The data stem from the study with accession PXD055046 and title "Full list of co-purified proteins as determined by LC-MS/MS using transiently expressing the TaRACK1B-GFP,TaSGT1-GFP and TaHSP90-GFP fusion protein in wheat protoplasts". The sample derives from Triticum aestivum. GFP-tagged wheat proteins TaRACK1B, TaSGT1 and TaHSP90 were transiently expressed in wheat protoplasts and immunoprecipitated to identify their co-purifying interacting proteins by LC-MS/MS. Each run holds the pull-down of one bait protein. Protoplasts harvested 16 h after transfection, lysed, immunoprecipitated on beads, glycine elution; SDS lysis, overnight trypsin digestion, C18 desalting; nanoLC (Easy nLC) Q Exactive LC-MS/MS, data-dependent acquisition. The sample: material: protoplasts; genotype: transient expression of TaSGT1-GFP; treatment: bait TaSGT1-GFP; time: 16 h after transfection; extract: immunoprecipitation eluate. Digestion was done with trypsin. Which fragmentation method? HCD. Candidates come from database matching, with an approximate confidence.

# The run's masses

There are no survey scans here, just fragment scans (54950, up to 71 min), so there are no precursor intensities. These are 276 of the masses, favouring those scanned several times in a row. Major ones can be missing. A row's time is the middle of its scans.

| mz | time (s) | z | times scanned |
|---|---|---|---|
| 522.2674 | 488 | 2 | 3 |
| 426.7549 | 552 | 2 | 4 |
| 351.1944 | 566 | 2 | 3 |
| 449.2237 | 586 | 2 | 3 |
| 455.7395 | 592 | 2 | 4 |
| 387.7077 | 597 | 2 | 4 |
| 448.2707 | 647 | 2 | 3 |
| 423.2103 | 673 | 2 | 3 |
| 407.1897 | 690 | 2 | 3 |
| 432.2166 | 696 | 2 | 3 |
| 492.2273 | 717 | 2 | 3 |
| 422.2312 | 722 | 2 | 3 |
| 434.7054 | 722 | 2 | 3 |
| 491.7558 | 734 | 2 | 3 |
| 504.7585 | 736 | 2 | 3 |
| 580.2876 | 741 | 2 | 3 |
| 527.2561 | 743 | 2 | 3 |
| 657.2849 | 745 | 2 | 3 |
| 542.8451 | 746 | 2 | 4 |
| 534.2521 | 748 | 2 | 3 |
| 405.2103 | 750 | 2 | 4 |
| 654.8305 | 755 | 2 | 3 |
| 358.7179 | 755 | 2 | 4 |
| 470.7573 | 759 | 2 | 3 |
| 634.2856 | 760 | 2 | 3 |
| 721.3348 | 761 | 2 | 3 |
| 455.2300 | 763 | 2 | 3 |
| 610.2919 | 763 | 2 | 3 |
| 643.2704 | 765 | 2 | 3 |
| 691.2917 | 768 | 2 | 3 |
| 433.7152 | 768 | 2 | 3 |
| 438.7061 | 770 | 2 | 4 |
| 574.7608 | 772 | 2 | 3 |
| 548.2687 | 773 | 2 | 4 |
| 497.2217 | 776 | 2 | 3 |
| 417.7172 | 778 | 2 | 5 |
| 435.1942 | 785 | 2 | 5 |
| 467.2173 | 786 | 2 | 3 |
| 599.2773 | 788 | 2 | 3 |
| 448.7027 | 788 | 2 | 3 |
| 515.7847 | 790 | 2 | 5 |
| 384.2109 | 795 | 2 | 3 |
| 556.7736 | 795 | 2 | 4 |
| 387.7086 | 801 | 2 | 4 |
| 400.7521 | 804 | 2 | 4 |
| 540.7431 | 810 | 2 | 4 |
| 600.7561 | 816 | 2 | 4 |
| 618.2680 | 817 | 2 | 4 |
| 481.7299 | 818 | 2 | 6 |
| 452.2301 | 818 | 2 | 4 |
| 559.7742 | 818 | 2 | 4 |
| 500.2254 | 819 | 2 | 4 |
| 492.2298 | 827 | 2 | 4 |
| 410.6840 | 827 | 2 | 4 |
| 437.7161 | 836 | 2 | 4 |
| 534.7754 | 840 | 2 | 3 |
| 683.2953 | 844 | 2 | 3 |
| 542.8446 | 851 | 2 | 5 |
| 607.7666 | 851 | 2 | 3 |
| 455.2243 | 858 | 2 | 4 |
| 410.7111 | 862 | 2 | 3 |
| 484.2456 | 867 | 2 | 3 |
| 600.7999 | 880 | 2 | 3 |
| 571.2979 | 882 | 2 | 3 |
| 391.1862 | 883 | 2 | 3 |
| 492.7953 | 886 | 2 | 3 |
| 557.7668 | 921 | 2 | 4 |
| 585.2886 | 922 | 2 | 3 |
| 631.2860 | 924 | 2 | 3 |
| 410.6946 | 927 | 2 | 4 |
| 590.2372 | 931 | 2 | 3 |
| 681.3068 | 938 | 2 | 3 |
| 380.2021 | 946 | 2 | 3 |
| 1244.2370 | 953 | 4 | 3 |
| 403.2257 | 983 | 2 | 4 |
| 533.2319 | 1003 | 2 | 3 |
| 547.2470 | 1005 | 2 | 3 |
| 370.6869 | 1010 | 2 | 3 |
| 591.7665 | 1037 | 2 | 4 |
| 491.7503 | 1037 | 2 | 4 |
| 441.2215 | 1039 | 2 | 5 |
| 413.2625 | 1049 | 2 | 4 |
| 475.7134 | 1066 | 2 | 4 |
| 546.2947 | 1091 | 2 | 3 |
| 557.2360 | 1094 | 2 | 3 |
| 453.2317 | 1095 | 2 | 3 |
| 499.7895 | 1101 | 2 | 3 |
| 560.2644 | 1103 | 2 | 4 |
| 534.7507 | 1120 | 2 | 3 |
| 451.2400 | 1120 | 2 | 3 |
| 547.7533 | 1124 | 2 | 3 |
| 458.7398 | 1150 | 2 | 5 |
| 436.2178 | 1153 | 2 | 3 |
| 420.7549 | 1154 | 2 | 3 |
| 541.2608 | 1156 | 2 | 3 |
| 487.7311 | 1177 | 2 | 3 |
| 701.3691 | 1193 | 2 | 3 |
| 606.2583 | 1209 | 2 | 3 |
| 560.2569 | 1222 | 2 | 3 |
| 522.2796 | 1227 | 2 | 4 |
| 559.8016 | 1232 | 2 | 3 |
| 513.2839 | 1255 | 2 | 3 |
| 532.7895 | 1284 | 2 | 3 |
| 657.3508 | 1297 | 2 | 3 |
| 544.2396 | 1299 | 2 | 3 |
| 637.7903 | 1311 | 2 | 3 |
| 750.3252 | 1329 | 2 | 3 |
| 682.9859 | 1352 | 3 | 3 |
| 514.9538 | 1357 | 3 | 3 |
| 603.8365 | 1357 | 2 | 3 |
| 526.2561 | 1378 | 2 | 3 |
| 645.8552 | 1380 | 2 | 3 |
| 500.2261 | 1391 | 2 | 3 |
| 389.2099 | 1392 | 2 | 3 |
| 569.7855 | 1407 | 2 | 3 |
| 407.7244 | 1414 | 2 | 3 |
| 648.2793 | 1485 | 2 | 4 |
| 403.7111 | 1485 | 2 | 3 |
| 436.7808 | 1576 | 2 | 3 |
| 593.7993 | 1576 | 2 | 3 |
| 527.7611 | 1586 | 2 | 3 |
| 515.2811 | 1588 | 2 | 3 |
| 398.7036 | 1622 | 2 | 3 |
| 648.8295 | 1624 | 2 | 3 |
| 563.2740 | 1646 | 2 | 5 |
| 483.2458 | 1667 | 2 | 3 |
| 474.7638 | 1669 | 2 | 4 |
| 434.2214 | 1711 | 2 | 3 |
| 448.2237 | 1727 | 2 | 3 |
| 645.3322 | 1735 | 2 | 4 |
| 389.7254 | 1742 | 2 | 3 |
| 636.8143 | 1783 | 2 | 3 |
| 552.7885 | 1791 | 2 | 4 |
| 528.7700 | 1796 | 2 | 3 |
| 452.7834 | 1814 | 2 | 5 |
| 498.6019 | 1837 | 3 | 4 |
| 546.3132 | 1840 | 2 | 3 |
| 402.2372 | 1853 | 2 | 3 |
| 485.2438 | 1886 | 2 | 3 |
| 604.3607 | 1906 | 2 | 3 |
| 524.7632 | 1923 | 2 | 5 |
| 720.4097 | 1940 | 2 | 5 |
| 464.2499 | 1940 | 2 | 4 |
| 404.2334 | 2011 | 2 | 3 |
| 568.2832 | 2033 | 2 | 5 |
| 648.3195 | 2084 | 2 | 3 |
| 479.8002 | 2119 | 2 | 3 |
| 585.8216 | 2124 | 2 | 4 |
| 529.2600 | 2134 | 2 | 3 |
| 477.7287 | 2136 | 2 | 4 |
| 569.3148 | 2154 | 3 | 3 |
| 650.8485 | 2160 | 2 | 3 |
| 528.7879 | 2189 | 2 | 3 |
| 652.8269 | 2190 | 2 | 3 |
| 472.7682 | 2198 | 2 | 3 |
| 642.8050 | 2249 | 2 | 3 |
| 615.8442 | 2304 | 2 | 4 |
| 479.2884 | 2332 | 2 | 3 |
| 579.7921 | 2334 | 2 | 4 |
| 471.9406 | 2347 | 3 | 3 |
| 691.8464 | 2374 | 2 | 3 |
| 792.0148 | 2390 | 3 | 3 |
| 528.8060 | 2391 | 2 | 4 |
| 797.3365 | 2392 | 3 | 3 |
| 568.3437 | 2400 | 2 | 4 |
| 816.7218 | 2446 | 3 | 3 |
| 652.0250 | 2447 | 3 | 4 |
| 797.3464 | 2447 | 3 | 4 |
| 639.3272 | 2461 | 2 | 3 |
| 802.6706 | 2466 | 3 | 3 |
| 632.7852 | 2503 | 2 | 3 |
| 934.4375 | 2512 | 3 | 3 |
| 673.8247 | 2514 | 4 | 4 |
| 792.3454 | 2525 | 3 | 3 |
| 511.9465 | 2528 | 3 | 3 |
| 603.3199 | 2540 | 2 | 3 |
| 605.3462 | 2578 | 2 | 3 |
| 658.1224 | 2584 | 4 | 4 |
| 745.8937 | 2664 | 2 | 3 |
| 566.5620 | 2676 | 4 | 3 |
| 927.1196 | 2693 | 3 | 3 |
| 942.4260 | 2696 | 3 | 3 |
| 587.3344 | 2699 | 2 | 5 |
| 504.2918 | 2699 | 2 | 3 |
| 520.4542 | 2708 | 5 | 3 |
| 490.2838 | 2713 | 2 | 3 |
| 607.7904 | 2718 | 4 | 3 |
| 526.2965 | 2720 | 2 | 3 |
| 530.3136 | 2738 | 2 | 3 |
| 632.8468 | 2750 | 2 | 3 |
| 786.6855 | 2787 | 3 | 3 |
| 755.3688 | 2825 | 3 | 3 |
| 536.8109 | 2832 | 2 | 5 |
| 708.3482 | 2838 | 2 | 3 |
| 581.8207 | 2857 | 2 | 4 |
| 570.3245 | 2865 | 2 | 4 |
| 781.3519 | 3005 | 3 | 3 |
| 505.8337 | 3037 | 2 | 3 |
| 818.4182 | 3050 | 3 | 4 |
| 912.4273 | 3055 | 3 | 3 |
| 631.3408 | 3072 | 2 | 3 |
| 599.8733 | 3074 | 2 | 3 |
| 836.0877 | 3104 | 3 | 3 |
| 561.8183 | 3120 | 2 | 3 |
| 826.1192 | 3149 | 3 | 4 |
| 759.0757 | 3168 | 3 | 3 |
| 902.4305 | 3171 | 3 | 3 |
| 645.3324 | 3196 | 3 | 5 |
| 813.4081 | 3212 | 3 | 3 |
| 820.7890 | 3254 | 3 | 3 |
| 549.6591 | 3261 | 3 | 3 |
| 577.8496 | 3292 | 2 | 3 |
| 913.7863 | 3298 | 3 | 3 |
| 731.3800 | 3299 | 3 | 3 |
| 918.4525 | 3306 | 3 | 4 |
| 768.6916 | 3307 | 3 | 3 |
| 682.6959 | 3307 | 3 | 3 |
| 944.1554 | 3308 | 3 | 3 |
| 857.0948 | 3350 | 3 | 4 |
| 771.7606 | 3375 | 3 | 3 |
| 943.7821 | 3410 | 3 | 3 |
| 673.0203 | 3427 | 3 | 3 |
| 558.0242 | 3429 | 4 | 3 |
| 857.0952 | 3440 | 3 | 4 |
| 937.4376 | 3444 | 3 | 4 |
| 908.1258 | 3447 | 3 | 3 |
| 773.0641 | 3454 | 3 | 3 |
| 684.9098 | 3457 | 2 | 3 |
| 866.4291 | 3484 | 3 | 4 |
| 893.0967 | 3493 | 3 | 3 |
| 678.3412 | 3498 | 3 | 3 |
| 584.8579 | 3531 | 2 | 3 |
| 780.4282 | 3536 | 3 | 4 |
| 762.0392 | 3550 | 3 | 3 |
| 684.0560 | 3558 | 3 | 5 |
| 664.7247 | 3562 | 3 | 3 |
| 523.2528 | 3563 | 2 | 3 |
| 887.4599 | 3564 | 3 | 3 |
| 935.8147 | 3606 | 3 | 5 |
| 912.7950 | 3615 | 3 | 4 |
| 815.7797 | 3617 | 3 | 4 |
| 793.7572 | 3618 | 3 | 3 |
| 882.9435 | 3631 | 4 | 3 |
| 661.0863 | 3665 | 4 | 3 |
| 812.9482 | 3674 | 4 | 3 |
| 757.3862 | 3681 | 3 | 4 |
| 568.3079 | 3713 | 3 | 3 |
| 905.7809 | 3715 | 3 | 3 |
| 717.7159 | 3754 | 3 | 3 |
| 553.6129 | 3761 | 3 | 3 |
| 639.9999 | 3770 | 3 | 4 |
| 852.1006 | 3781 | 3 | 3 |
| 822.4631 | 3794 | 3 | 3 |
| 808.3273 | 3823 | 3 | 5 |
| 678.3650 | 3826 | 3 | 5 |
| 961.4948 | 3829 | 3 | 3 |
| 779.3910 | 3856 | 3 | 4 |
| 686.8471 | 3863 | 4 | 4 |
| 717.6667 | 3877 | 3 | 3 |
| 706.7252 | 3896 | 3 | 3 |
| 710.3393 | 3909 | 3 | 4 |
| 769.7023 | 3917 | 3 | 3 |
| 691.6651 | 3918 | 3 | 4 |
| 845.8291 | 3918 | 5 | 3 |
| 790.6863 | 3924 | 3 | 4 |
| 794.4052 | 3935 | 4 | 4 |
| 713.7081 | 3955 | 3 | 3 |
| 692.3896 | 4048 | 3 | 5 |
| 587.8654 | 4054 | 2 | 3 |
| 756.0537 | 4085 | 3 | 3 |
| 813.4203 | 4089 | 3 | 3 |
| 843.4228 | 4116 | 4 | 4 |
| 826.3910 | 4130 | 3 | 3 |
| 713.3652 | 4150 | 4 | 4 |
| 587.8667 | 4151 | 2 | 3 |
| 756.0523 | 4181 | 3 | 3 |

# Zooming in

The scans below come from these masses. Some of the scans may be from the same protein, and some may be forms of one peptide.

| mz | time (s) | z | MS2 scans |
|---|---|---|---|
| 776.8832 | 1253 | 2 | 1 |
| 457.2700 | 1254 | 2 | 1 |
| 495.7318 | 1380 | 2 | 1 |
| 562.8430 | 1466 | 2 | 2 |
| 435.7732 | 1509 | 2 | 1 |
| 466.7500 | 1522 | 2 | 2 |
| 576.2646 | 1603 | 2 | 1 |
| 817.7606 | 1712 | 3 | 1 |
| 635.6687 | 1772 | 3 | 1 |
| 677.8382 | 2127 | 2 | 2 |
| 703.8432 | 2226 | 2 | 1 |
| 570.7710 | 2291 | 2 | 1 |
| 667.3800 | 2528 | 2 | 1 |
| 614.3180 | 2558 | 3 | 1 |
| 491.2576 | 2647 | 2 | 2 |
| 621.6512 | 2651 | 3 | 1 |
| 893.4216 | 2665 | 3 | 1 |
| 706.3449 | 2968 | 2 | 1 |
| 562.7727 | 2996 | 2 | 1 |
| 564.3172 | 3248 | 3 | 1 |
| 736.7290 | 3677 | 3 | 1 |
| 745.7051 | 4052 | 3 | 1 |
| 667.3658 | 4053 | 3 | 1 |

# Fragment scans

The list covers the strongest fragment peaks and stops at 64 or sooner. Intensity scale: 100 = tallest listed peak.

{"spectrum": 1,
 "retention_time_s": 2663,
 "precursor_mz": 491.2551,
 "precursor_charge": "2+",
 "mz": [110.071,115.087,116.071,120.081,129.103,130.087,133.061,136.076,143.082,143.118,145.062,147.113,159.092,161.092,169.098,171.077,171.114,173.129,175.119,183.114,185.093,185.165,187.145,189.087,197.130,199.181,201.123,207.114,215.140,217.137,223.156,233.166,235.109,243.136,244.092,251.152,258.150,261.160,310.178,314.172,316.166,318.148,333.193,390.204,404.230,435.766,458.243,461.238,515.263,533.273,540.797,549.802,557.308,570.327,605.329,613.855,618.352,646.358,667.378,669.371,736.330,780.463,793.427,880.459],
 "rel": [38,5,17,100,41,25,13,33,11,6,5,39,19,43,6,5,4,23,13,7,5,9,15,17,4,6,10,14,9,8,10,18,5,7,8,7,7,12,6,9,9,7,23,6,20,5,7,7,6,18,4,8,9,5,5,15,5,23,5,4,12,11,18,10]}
Peak identities: immonium F (120.081) | a(2) (161.092) | y(1)-H2O (129.103) | y(1) (147.113) | y(1)-NH3 (130.087) | y(5) (646.358) | y(2) (333.193) | y(3) (404.230) | immonium W (159.092) | y(6) (793.427) | y(4) (533.273) | internal FL-CO (233.166) | b(2) (189.087) | internal SF-CO (207.114) | internal FL (261.160) | y(7) (880.459) | internal LE-CO (215.140) | internal LEA (314.172) | y(2)-NH3 (316.166) | internal LE (243.136) | internal FLEA (461.238) | b(3)-H2O (318.148) | internal FLE (390.204) | y(4)-H2O (515.263) | internal SF (235.109) | b(2)-H2O (171.077)
Top candidate: TSFLEAWK, 99%

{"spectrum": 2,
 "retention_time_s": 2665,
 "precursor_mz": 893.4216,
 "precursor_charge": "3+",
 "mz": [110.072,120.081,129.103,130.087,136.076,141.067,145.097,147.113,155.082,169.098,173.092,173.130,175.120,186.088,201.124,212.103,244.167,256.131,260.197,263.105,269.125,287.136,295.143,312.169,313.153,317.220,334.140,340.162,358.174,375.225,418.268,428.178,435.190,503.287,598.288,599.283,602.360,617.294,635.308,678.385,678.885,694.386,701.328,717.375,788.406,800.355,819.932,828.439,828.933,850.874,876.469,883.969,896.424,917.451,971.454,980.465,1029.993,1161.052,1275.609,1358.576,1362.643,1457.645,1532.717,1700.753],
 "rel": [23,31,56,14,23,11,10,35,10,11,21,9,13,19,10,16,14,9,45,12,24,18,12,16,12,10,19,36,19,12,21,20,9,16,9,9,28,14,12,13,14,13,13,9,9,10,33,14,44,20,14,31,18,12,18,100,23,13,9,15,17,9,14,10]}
Peak identities: y(20)²⁺ (980.465) | y(1)-H2O (129.103) | y(2) (260.197) | b(5)-H2O (340.162) | y(1) (147.113) | immonium F (120.081) | y(6) (602.360) | b(4)-H2O (269.125) | y(21)²⁺ (1029.993) | internal AT (173.092) | internal PASGD (428.178) | b(3) (186.088) | b(5) (358.174) | internal AFD (334.140) | y(20)-H2O²⁺ (971.454) | b(4) (287.136) | y(18)²⁺ (896.424) | y(13) (1362.643) | y(5) (503.287) | y(1)-NH3 (130.087) | y(15) (1532.717) | y(23)²⁺ (1161.052) | b(8)-H2O (701.328) | y(9) (917.451) | internal PASG (313.153) | y(3) (375.225) | internal FD (263.105) | internal PA (169.098) | internal AT-H2O (155.082) | internal AT-CO (145.097) | internal LS (201.124) | internal PAS (256.131) | internal LS-CO (173.130) | y(12) (1275.609) | internal TAFD (435.190) | y(8) (788.406) | y(7) (717.375)
Top candidate: GGATAFDVPASGDGLSDKDEADVGADIK, 99%

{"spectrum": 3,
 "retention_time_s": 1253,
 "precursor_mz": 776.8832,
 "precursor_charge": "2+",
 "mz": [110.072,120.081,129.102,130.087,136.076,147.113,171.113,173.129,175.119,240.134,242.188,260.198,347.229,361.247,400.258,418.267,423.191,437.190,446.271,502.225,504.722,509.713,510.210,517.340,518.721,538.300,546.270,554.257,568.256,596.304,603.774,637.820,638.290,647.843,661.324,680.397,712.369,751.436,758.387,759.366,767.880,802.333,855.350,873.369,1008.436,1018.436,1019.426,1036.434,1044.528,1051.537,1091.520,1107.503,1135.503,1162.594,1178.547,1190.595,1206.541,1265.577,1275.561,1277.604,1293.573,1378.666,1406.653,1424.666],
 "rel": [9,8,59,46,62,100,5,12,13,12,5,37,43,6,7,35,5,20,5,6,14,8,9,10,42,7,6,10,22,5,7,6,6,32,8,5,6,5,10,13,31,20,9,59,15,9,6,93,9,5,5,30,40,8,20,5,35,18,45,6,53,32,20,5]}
Peak identities: y(1) (147.113) | b(9) (1036.434) | immonium Y (136.076) | y(1)-H2O (129.102) | b(8) (873.369) | b(12) (1293.573) | y(1)-NH3 (130.087) | b(12)-H2O (1275.561) | y(3) (347.229) | b(9)²⁺ (518.721) | b(10) (1135.503) | y(2) (260.198) | y(4) (418.267) | b(11) (1206.541) | a(13) (1378.666) | y(12)²⁺ (647.843) | p-H2O²⁺ (767.880) | a(10) (1107.503) | b(10)²⁺ (568.256) | b(13) (1406.653) | a(11) (1178.547) | b(7) (802.333) | b(8)²⁺ (437.190) | a(12) (1265.577) | a(9) (1008.436) | y(5) (517.340) | b(9)-NH3²⁺ (510.210) | b(9)-H2O²⁺ (509.713) | b(11)²⁺ (603.774) | y(4)-H2O (400.258) | b(4) (502.225) | b(12)-H2O²⁺ (638.290) | y(13)²⁺ (712.369) | y(6) (680.397) | y(10) (1051.537) | y(2)-H2O (242.188) | internal VA (171.113) | y(7) (751.436)
Top candidate: EESRGNEAYVASIK, 99%

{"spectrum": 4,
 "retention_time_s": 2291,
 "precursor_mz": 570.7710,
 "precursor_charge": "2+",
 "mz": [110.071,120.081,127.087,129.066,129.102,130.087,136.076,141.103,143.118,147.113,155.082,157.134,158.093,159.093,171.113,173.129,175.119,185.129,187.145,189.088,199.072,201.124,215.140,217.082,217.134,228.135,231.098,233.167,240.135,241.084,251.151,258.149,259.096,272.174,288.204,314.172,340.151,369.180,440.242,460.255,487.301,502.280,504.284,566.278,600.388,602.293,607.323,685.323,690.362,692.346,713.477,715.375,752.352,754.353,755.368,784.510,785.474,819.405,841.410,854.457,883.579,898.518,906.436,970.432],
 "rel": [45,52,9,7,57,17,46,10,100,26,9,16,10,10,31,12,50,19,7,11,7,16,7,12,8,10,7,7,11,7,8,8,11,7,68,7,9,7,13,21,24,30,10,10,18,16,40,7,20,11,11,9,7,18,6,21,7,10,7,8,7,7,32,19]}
Peak identities: a(2) (143.118) | y(2) (288.204) | immonium F (120.081) | y(1) (175.119) | y(5) (607.323) | y(8)-CH4SO (906.436) | b(2) (171.113) | y(4) (460.255) | y(6)-CH4SO (690.362) | y(8) (970.432) | y(6) (754.353) | b(3)-H2O (240.135) | y(1)-NH3 (158.093) | y(7)-CH4SO (819.405) | b(4)-H2O (369.180)
Top candidate: GLSEM[Oxidation]FGDLR, 99%

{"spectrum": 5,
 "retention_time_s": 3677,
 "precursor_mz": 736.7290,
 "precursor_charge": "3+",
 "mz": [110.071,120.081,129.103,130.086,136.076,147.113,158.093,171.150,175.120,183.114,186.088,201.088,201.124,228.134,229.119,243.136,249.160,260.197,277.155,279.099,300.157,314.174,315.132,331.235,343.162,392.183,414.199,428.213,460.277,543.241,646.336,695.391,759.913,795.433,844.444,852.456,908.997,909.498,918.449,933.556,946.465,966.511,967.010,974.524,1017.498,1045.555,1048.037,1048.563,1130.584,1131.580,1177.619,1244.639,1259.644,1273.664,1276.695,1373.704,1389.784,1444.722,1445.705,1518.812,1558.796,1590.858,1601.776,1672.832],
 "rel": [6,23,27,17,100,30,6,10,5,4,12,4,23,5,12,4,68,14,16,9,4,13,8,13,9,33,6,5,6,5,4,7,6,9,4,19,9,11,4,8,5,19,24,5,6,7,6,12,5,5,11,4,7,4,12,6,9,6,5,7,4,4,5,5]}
Peak identities: immonium Y (136.076) | a(2) (249.160) | b(3) (392.183) | y(1) (147.113) | y(1)-H2O (129.103) | y(17)²⁺+i (967.010) | internal DI-CO (201.124) | immonium F (120.081) | y(15)²⁺ (852.456) | y(17)²⁺ (966.511) | y(1)-NH3 (130.086) | b(2) (277.155) | y(2) (260.197) | y(3) (331.235) | internal AEL (314.174) | internal NA (186.088) | y(11) (1276.695) | internal DI (229.119) | y(16)²⁺+i (909.498) | y(10) (1177.619) | internal YD (279.099) | internal DIN (343.162) | y(14)²⁺ (795.433) | y(12) (1389.784) | y(16)²⁺ (908.997) | internal NAE (315.132) | y(8) (933.556) | y(13) (1518.812) | y(12)²⁺ (695.391) | internal DINA (414.199) | y(13)²⁺ (759.913) | y(18)²⁺ (1048.037) | y(4) (460.277) | internal NA-CO (158.093) | internal IN (228.134) | internal INAE (428.213) | internal EL (243.136) | internal AE (201.088)
Top candidate: LYDINAELVEDRGFLEALK, 90%

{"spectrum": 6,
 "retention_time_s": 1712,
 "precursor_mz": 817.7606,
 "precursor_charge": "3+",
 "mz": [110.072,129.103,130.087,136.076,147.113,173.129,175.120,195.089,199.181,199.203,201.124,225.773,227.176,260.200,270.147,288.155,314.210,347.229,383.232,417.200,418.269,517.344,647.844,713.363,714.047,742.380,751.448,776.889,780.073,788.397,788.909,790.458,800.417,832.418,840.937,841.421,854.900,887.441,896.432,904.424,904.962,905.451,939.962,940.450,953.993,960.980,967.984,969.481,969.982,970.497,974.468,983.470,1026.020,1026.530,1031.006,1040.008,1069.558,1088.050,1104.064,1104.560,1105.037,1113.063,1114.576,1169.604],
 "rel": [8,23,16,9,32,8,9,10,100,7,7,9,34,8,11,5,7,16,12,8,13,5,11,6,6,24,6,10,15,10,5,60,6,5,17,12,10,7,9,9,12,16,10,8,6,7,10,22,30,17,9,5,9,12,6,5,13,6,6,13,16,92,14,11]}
Relative to scan 3, the neutral mass is about 898.51 Da heavier. The peaks in common include scan 3's y(1), y(2), y(3), y(4), y(5), y(7) and y(12)²⁺. Moved by the same mass, divided by the ion's charge: that scan's b(9)²⁺ to 967.984 (b(17)²⁺ here).
Peak identities: a(2) (199.181) | y(20)²⁺ (1113.063) | b(2) (227.176) | y(1) (147.113) | y(17)²⁺+i (969.982) | y(20)³⁺ (742.380) | y(1)-H2O (129.103) | y(17)²⁺ (969.481) | y(15)²⁺ (840.937) | y(1)-NH3 (130.087) | y(3) (347.229) | y(21)³⁺ (780.073) | y(19)²⁺ (1069.558) | y(20)-NH3²⁺ (1104.560) | y(4) (418.269) | b(4)-H2O (383.232) | y(16)²⁺ (904.962) | y(18)²⁺+i (1026.530) | y(12)²⁺ (647.844) | internal ISS-H2O (270.147) | y(21)²⁺ (1169.604) | b(17)²⁺ (967.984) | y(14)²⁺ (776.889) | immonium Y (136.076) | y(18)²⁺ (1026.020) | internal SSIE (417.200) | y(2) (260.200) | b(3) (314.210) | y(17)-NH3²⁺ (960.980) | y(4)-NH3²⁺ (201.124) | y(7) (751.448) | y(20)-H2O²⁺ (1104.064) | b(20)-NH3²⁺ (1088.050) | y(19)³⁺ (713.363) | y(5) (517.344) | internal ISS (288.155) | y(15)-NH3²⁺ (832.418)
Top candidate: IISSIEQKEESRGNEAYVASIK, 99%

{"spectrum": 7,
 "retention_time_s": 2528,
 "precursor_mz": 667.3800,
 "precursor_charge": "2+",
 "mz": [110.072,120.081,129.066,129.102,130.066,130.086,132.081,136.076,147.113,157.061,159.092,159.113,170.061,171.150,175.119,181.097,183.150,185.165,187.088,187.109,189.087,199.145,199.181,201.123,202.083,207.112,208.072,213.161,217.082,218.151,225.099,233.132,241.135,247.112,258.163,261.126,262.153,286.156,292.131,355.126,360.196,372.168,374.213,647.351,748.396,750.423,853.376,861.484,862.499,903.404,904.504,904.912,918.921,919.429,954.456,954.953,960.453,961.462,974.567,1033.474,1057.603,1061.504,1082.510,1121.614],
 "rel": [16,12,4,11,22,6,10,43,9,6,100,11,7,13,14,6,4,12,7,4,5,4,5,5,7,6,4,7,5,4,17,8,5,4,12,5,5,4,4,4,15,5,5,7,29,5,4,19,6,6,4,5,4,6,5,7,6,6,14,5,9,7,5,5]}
Peak identities: y(7) (748.396) | y(8) (861.484) | b(3) (360.196) | y(9) (974.567) | y(1) (175.119) | a(2) (185.165) | y(10)-CH4SO (1057.603) | y(6) (647.351) | b(2) (213.161) | y(10) (1121.614)
Top candidate: LVM[Oxidation]LLTNSASIR, 99%

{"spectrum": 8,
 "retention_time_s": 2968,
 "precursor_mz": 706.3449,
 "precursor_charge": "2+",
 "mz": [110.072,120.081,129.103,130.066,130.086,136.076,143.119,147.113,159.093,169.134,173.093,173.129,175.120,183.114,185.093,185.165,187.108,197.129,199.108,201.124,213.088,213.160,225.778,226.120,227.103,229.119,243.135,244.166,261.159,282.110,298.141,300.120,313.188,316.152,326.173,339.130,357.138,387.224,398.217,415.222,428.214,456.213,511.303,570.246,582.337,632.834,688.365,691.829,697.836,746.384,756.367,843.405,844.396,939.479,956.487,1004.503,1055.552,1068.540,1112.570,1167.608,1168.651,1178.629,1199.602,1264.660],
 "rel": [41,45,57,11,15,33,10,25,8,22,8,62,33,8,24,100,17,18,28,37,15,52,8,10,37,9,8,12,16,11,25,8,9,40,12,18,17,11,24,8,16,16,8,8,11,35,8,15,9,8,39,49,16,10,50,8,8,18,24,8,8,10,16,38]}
Peak identities: y(8) (956.487) | y(7) (843.405) | immonium F (120.081) | y(6) (756.367) | y(1) (175.120) | immonium Y (136.076) | a(2) (185.093) | y(10) (1112.570) | b(4)-H2O (339.130) | b(4) (357.138) | b(5) (456.213) | y(11) (1199.602) | a(5) (428.214) | b(2) (213.088) | b(3)-H2O (282.110) | p-NH3²⁺ (697.836) | y(9) (1055.552) | b(3) (300.120)
Top candidate: DPSGVLSPYSFSR, 99%

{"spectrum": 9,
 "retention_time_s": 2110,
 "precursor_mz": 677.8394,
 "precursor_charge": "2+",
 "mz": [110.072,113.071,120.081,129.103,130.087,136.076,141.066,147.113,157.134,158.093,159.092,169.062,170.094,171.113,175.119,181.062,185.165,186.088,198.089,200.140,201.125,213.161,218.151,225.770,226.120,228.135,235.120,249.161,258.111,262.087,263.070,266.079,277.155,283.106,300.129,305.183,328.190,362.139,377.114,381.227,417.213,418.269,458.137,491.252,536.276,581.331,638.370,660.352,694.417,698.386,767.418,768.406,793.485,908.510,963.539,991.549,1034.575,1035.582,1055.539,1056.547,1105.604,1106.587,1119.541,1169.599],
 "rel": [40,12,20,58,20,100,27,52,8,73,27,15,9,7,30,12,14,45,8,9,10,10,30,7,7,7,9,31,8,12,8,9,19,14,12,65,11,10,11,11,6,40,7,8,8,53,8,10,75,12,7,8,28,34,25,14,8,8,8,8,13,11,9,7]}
Peak identities: immonium Y (136.076) | y(6) (694.417) | a(2) (158.093) | y(3) (305.183) | y(1)-H2O (129.103) | y(5) (581.331) | y(1) (147.113) | b(2) (186.088) | y(4) (418.269) | y(8) (908.510) | internal LY-CO (249.161) | y(2) (218.151) | y(7) (793.485) | y(1)-NH3 (130.087) | internal LY (277.155) | b(2)-NH3 (169.062) | y(9)-CH4SO (991.549) | b(3)-NH3 (283.106) | internal VL-CO (185.165) | b(3) (300.129) | internal NM[Oxidation] (262.087) | internal NM[Oxidation]D (377.114) | internal DVL (328.190) | y(2)-NH3 (201.125) | internal M[Oxidation]DV (362.139) | internal VL (213.161) | y(2)-H2O (200.140) | y(9)+i (1056.547) | internal M[Oxidation]D (263.070) | y(9) (1055.539) | internal DVLY (491.252) | y(10) (1169.599)
Top candidate: NANM[Oxidation]DVLYLSAK, 99%

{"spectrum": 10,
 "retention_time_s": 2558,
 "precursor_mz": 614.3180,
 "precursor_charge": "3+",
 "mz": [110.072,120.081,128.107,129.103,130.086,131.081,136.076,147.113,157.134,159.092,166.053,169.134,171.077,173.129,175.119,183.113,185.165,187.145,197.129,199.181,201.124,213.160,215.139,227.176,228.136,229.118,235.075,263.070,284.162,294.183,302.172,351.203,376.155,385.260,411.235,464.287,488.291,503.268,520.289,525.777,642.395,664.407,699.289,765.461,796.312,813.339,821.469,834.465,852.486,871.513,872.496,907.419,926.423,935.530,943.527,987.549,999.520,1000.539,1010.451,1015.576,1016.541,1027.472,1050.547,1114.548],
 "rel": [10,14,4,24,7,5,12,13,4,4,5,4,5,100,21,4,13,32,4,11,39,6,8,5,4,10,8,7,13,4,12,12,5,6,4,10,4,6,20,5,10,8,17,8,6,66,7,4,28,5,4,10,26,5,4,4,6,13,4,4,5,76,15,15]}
Peak identities: none
Top candidate: not identified

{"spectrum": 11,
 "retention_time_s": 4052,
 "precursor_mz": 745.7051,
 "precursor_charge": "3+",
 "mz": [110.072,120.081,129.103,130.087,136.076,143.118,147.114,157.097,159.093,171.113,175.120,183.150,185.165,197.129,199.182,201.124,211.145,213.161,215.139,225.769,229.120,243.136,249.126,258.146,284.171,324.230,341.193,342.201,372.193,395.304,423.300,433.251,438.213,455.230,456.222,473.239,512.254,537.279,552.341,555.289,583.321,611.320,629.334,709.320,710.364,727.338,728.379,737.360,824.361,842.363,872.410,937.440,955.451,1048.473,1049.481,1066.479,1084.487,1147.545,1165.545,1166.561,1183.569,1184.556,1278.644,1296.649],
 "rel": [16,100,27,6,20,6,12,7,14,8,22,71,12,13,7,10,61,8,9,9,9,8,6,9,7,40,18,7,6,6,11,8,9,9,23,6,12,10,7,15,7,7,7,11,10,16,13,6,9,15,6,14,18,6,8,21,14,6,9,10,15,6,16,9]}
Peak identities: none
Top candidate: none found

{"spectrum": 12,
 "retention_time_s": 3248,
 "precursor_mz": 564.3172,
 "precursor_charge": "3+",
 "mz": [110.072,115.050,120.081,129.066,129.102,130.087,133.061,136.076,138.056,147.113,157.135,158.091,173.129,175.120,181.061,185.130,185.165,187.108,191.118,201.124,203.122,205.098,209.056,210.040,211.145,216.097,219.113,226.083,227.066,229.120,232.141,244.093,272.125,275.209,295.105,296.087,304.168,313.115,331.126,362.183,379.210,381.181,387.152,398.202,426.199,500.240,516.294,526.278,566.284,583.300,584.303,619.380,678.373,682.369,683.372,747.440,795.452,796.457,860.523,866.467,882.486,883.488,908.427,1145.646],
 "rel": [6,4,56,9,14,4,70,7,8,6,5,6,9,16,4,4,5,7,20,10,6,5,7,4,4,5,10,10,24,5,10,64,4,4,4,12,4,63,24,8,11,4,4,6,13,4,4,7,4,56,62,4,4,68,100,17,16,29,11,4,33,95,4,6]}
Peak identities: immonium F (120.081) | a(2) (191.118) | y(8) (747.440) | y(1)-H2O (129.102) | y(9) (860.523) | b(2) (219.113) | y(1) (147.113) | y(12) (1145.646) | y(6) (619.380) | y(2) (275.209) | y(1)-NH3 (130.087)
Top candidate: AFIDVGDILGASGSIKK, 90%
Another precursor seems to contribute: DQSIVGFFGR, 2+, precursor 563.29. Ions: y(1) (175.120) | y(2) (232.141) | b(2) (244.093) | b(3) (331.126) | y(3) (379.210) | y(4) (526.278) | y(5) (583.300) | y(6) (682.369) | y(7) (795.452) | y(8) (882.486)

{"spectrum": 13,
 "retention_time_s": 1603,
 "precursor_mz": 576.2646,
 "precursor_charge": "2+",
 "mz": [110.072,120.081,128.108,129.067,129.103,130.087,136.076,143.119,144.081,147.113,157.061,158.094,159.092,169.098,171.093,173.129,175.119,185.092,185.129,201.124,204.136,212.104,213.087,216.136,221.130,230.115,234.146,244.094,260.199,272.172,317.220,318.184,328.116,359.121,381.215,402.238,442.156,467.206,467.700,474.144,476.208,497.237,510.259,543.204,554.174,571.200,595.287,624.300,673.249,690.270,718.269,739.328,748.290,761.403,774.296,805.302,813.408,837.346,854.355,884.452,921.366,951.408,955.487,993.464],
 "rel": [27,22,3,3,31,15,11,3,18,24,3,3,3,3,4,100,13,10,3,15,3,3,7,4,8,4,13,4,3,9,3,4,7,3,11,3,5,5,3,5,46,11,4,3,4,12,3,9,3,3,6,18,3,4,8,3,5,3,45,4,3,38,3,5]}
Peak identities: a(2) (173.129) | y(8)²⁺ (476.208) | y(7) (854.355) | y(8) (951.408) | y(1)-H2O (129.103) | y(1) (147.113) | immonium F (120.081) | y(6) (739.328) | y(1)-NH3 (130.087) | b(2) (201.124) | y(2) (234.146) | internal PDDNE (571.200) | y(3) (381.215) | internal PD-CO (185.092) | y(5) (624.300) | internal PD (213.087) | internal PDD (328.116) | internal PDDNEF (718.269) | y(8)-H2O²⁺ (467.206) | internal PDDN (442.156) | internal NE (244.094) | y(4) (510.259) | y(2)-H2O (216.136) | internal DNE (359.121) | y(8)-NH3²⁺ (467.700)
Top candidate: SLPDDNEFSK, 99%

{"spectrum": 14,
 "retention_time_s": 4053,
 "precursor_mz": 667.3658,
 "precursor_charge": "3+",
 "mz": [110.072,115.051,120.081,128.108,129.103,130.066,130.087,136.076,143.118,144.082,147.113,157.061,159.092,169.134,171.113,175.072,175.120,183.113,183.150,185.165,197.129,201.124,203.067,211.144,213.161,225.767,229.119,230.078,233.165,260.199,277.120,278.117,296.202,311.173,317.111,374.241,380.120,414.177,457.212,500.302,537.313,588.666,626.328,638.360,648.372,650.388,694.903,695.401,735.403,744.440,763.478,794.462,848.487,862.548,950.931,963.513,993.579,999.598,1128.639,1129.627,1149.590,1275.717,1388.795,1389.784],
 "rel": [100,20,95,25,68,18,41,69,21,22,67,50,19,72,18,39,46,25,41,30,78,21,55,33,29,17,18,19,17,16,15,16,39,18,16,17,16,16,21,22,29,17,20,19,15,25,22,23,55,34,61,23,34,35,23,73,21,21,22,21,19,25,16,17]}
Peak identities: immonium H (110.072) | immonium F (120.081) | internal PV (197.129) | internal PV-CO (169.134) | immonium Y (136.076) | y(1)-H2O (129.103) | y(1) (147.113) | y(6) (763.478) | b(2) (203.067) | y(1)-NH3 (130.087) | a(2) (175.072) | y(7) (862.548) | y(12)²⁺ (744.440) | internal VL-CO (185.165) | y(4) (537.313) | internal VL (213.161) | y(10) (1275.717) | y(5) (650.388) | y(11)²⁺+i (695.401) | y(11)²⁺ (694.903) | y(8)²⁺ (500.302) | y(9) (1128.639) | y(8) (999.598) | internal DN (230.078) | y(10)²⁺ (638.360) | internal NPV (311.173) | y(3) (374.241) | internal FEH (414.177) | y(2) (260.199) | b(3) (317.111) | y(11) (1388.795) | internal FE (277.120)
Top candidate: SDNPVVLFEHVLLYNLK, 99%

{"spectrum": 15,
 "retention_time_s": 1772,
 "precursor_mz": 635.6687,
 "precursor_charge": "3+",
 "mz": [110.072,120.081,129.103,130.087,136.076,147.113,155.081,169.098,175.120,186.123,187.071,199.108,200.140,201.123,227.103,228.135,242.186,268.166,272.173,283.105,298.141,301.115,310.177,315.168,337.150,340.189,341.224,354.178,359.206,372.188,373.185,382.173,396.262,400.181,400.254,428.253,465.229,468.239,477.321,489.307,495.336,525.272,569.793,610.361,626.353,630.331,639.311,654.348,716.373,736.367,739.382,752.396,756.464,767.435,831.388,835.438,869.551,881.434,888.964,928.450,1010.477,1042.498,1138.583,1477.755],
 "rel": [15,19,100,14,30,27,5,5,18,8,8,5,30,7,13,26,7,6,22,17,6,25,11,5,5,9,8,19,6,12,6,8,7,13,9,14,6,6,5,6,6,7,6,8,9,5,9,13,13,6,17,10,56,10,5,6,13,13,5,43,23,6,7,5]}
Peak identities: y(1)-H2O (129.103) | immonium Y (136.076) | y(1) (147.113) | y(8) (1010.477) | y(12)²⁺ (739.382) | b(4) (428.253) | y(1)-NH3 (130.087) | y(7) (881.434) | b(6) (654.348) | y(2) (310.177) | b(7) (767.435) | y(6) (752.396) | y(5) (639.311) | internal EIP (340.189) | a(4) (400.254) | a(6) (626.353) | b(2) (186.123) | y(4) (525.272) | y(9) (1138.583) | b(3)-NH3 (298.141) | y(9)²⁺ (569.793) | b(3) (315.168) | b(2)-NH3 (169.098) | y(12) (1477.755) | y(15)²⁺ (888.964)
Top candidate: KGEIPELKEELNSQYK, 99%
Another precursor seems to contribute: EGNVLPGIKVDK, 2+, precursor 634.86. Ions: b(2) (187.071) | b(3) (301.115) | y(4) (489.307) | y(7) (756.464) | y(8) (869.551)

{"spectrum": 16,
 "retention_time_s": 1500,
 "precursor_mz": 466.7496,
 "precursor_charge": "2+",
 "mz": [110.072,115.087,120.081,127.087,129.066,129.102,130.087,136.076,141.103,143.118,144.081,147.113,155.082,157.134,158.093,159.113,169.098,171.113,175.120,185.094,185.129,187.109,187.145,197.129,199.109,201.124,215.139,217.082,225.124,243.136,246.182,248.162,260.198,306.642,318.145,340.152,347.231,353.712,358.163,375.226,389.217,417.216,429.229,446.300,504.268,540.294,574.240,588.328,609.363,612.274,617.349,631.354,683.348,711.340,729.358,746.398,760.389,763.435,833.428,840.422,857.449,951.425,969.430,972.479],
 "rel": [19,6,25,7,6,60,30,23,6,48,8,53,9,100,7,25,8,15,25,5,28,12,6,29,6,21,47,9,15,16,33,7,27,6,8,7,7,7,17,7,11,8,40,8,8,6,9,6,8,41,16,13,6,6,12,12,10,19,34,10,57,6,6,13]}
Peak identities: none
Top candidate: no confident match

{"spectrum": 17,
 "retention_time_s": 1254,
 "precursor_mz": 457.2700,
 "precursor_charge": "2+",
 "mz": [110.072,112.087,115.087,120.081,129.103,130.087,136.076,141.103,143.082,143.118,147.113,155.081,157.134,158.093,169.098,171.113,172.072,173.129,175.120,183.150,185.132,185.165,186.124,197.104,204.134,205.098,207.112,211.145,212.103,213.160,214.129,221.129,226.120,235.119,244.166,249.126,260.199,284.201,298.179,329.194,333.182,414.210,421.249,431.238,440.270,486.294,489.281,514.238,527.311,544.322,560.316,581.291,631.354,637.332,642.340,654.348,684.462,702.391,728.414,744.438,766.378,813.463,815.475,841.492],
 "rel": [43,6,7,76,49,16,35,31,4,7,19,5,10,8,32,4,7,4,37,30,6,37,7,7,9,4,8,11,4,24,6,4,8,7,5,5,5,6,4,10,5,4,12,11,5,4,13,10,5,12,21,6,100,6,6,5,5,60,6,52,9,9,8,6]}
Compared with scan 15, this peptide measures about 991.46 Da lighter. The peaks in common include that scan's b(2), b(6) and y(1). Shifted by that mass: that scan's y(12) to 486.294 (y(4) here).
Peak identities: y(1)-H2O (129.103) | b(2)-NH3 (169.098) | y(1) (147.113) | y(1)-NH3 (130.087) | b(2) (186.124) | y(6) (728.414) | y(2) (260.199) | b(6) (654.348) | y(4) (486.294)
Top candidate: KGEIPELK, 90%

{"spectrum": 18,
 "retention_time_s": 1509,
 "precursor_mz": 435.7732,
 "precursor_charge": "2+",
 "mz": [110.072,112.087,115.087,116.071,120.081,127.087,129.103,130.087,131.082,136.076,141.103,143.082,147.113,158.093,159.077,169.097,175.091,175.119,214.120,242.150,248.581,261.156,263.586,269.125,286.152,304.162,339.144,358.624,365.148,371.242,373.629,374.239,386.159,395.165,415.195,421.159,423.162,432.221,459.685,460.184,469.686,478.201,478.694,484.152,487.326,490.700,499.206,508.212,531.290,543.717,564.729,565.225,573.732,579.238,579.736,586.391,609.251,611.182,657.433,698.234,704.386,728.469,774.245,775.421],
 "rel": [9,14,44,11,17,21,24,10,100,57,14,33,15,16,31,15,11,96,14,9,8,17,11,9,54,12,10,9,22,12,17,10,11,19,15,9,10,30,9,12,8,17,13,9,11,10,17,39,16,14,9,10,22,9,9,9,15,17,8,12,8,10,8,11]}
Peak identities: a(2) (115.087) | b(2) (143.082) | y(1)-H2O (129.103) | y(2) (261.156) | y(1) (147.113) | b(3) (214.120) | y(4) (487.326) | y(3) (374.239) | y(1)-NH3 (130.087) | y(7) (728.469) | y(5) (586.391) | y(6) (657.433)
Top candidate: AAAAVLLNK, 99%

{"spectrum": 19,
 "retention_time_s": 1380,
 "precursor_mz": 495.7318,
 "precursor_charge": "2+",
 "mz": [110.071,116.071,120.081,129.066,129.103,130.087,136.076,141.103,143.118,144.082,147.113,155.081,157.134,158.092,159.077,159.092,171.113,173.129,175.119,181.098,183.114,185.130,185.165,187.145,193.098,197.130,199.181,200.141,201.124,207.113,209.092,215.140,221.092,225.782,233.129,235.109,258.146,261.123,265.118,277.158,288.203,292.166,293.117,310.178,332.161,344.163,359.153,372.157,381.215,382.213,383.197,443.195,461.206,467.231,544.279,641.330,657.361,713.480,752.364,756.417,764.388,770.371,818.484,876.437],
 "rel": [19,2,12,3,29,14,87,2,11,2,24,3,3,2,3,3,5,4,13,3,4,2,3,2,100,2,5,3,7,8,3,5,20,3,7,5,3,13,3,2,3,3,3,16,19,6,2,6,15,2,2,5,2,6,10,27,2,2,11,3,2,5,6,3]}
Peak identities: a(2) (193.098) | immonium Y (136.076) | y(1)-H2O (129.103) | y(5) (641.330) | y(1) (147.113) | b(2) (221.092) | internal PYA (332.161) | y(2) (310.178) | y(3) (381.215) | y(1)-NH3 (130.087) | internal PY (261.123) | y(6)-H2O (752.364) | y(4) (544.279) | internal YA-CO (207.113) | internal PY-CO (233.129) | y(6) (770.371) | internal YA (235.109) | y(2)-H2O (292.166) | internal EPYA (461.206)
Top candidate: GYEPYAYK, 99%

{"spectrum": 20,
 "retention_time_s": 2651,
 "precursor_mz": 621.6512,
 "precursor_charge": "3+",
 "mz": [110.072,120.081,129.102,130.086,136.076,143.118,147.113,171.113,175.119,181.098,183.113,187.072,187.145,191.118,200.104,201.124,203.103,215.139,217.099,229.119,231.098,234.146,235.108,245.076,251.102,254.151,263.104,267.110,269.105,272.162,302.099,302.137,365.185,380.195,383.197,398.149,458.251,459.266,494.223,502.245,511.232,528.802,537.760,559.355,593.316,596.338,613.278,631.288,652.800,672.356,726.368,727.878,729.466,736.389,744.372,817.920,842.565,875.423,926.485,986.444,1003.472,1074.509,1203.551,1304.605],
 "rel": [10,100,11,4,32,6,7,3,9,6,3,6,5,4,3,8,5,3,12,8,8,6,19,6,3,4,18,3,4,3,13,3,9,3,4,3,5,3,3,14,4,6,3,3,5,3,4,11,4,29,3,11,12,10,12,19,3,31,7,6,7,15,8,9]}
Peak identities: immonium Y (136.076) | y(11)²⁺ (672.356) | y(13)²⁺ (817.920) | y(12)-NH3²⁺ (727.878) | y(12)²⁺ (736.389) | y(1) (175.119) | b(2) (229.119) | a(2) (201.124) | y(7)-NH3 (926.485) | y(8)²⁺ (528.802) | y(3) (458.251) | y(4)-H2O (596.338) | y(5)-NH3 (726.368)
Top candidate: IDYQGTEISLERPWR, 99%
Another precursor seems to contribute: FDEGLTEAQMIEHMSK, 3+, precursor 622.62. Ions: y(1) (147.113) | y(2) (234.146) | b(2) (263.104) | y(3) (365.185) | y(4) (502.245) | y(5) (631.288) | y(6) (744.372) | y(8) (1003.472) | y(9) (1074.509) | y(10) (1203.551) | y(11) (1304.605)

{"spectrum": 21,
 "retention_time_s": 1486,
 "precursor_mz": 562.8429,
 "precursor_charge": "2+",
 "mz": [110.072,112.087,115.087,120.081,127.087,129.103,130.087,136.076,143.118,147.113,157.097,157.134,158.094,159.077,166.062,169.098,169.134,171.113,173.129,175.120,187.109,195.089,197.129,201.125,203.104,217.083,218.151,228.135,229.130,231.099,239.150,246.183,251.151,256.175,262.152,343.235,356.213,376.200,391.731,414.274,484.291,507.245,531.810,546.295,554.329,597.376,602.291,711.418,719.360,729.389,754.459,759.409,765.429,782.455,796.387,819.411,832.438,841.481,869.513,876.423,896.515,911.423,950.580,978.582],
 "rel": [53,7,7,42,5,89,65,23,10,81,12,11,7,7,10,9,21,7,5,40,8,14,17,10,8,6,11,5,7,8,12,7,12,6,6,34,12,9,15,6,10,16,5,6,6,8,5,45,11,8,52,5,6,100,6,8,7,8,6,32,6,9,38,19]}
Peak identities: b(7) (782.455) | y(1)-H2O (129.103) | y(1) (147.113) | y(1)-NH3 (130.087) | a(7) (754.459) | b(6) (711.418) | a(9) (950.580) | y(3) (343.235) | b(9) (978.582) | b(7)²⁺ (391.731) | b(6)²⁺ (356.213) | b(2)-NH3 (239.150) | b(4) (484.291) | b(5) (597.376) | y(2) (246.183) | immonium R-NH3 (112.087) | p-NH3²⁺ (554.329) | y(4) (414.274) | y(8) (869.513) | b(7)-NH3 (765.429) | b(2) (256.175)
Top candidate: VRVELNAPVK, 99%

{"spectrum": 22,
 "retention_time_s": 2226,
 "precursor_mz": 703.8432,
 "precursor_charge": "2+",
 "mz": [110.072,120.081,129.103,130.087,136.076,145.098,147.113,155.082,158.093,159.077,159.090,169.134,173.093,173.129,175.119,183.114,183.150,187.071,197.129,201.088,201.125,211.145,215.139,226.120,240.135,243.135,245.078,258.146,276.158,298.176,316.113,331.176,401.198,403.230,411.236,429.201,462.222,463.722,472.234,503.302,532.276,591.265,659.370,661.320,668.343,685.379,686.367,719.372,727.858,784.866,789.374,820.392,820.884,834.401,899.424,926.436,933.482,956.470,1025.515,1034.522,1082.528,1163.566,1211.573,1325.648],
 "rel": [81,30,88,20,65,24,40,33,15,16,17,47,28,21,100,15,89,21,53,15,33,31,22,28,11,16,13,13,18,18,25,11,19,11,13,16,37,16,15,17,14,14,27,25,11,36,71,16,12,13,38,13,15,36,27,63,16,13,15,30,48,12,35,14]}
Peak identities: y(1)-H2O (129.103) | y(1) (147.113) | y(7) (834.401) | b(2)-H2O (155.082) | y(9) (1034.522) | b(3)-H2O (226.120) | b(2) (173.093) | a(2) (145.098) | y(1)-NH3 (130.087) | immonium W (159.090) | y(4) (503.302) | y(8) (933.482) | y(6) (719.372) | y(10) (1163.566)
Top candidate: ATAETVDSEGWLK, 99%
Another precursor seems to contribute: VPLSAADELEGVHQEEVER, 3+, precursor 703.01. Ions: y(1) (175.119) | b(2) (197.129) | y(3) (403.230) | y(4) (532.276) | y(5) (661.320) | y(6) (789.374) | y(7) (926.436) | b(10) (1025.515) | y(9) (1082.528) | y(10) (1211.573)

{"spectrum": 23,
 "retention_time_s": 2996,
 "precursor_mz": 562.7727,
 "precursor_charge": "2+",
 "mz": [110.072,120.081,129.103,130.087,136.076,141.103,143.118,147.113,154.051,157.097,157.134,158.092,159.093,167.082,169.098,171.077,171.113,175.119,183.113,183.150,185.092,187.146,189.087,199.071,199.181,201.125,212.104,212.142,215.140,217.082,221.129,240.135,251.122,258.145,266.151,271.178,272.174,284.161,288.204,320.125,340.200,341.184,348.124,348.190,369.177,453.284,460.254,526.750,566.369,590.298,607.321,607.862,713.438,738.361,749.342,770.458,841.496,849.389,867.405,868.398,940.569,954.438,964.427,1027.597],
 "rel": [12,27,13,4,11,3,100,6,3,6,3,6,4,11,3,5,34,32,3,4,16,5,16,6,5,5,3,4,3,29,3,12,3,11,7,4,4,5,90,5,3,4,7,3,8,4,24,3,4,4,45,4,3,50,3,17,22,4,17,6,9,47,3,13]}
Relative to scan 4, the neutral mass is about 16.00 Da lighter. The peaks in common include that scan's b(2), y(1), y(2), y(4) and y(5). Moved by the same mass: scan 4's y(6) to 738.361, y(8) to 954.438.
Peak identities: a(2) (143.118) | y(2) (288.204) | y(6) (738.361) | y(8) (954.438) | y(5) (607.321) | b(2) (171.113) | y(1) (175.119) | internal SE (217.082) | immonium F (120.081) | y(4) (460.254) | y(7) (867.405) | internal SE-CO (189.087) | b(3)-H2O (240.135) | b(3) (258.145) | b(4)-H2O (369.177) | internal SEM (348.124) | internal SE-H2O (199.071) | y(1)-NH3 (158.092) | internal LS (201.125) | internal FGD (320.125) | y(5)-NH3 (590.298) | y(2)-NH3 (271.178) | y(7)-H2O (849.389) | internal LS-H2O (183.113)
Top candidate: GLSEMFGDLR, 99%

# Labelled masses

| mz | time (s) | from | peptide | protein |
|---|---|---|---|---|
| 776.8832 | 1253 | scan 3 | EESRGNEAYVASIK | 14-3-3 protein (L0GED8) |
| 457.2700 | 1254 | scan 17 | KGEIPELK | Beta-adaptin-like protein (A0A3B6IP72) |
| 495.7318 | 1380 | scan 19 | GYEPYAYK | Lysine--tRNA ligase (A0A3B6NQY1) |
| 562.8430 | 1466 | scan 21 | VRVELNAPVK | Histidine--tRNA ligase, cytoplasmic (A0A3B5ZRV5) |
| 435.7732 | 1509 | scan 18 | AAAAVLLNK | Histidine--tRNA ligase, cytoplasmic (A0A3B5ZRV5) |
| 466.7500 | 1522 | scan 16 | unknown | - |
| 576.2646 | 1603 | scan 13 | SLPDDNEFSK | Beta-adaptin-like protein (A0A3B6IP72) |
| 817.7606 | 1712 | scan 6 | IISSIEQKEESRGNEAYVASIK | 14-3-3 protein (L0GED8) |
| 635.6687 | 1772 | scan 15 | KGEIPELKEELNSQYK | Beta-adaptin-like protein (A0A3B6IP72) |
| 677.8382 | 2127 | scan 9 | NANM[Oxidation]DVLYLSAK | Beta-adaptin-like protein (A0A3B6IP72) |
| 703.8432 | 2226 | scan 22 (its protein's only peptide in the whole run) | ATAETVDSEGWLK | 4-coumarate--CoA ligase (A0A077RVY6) (rests on one peptide) |
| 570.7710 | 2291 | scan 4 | GLSEM[Oxidation]FGDLR | pyruvate dehydrogenase (acetyl-transferring) (A0A3B6MKD2) |
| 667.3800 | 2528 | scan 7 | LVM[Oxidation]LLTNSASIR | Lysine--tRNA ligase (A0A3B6NQY1) |
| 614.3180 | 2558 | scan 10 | unknown | - |
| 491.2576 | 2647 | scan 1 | TSFLEAWK | Beta-adaptin-like protein (A0A3B6IP72) |
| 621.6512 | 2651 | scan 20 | IDYQGTEISLERPWR | Lysine--tRNA ligase (A0A3B6NQY1) |
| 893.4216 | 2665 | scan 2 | GGATAFDVPASGDGLSDKDEADVGADIK | Histidine--tRNA ligase, cytoplasmic (A0A3B5ZRV5) |
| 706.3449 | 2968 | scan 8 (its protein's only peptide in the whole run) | DPSGVLSPYSFSR | cinnamyl-alcohol dehydrogenase (A0A3B6KIP0) (rests on one peptide) |
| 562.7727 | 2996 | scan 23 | GLSEMFGDLR | pyruvate dehydrogenase (acetyl-transferring) (A0A3B6MKD2) |
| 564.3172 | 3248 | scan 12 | AFIDVGDILGASGSIKK | Lysine--tRNA ligase (A0A3B6NQY1) |
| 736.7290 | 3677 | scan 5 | LYDINAELVEDRGFLEALK | Beta-adaptin-like protein (A0A3B6IP72) |
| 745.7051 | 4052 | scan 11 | unknown | - |
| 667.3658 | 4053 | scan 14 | SDNPVVLFEHVLLYNLK | pyruvate dehydrogenase (acetyl-transferring) (A0A3B6MKD2) |

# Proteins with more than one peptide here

- Scans 1, 5, 9, 13, 15 and 17: 6 peptides of Beta-adaptin-like protein (LOC123092138, A0A3B6IP72). These scans cover residues 14-29, 150-168, 796-813 and 843-854 of its 898 residues.
- Scans 2, 18 and 21: 3 peptides of Histidine--tRNA ligase, cytoplasmic (LOC123191393, A0A3B5ZRV5). These scans cover residues 69-77, 157-184 and 225-234 of its 885 residues.
- Scans 3 and 6: 2 peptides of 14-3-3 protein (LOC123090846, L0GED8). These scans cover residues 68-89 of its 261 residues.
- Scans 4, 14 and 23: 2 peptides of pyruvate dehydrogenase (acetyl-transferring) (LOC123119286, A0A3B6MKD2). These scans cover residues 123-132 and 244-260 of its 405 residues.
- Scans 7, 12, 19 and 20: 4 peptides of Lysine--tRNA ligase (LOC123127738, A0A3B6NQY1). These scans cover residues 85-92, 166-182, 363-377 and 560-571 of its 583 residues.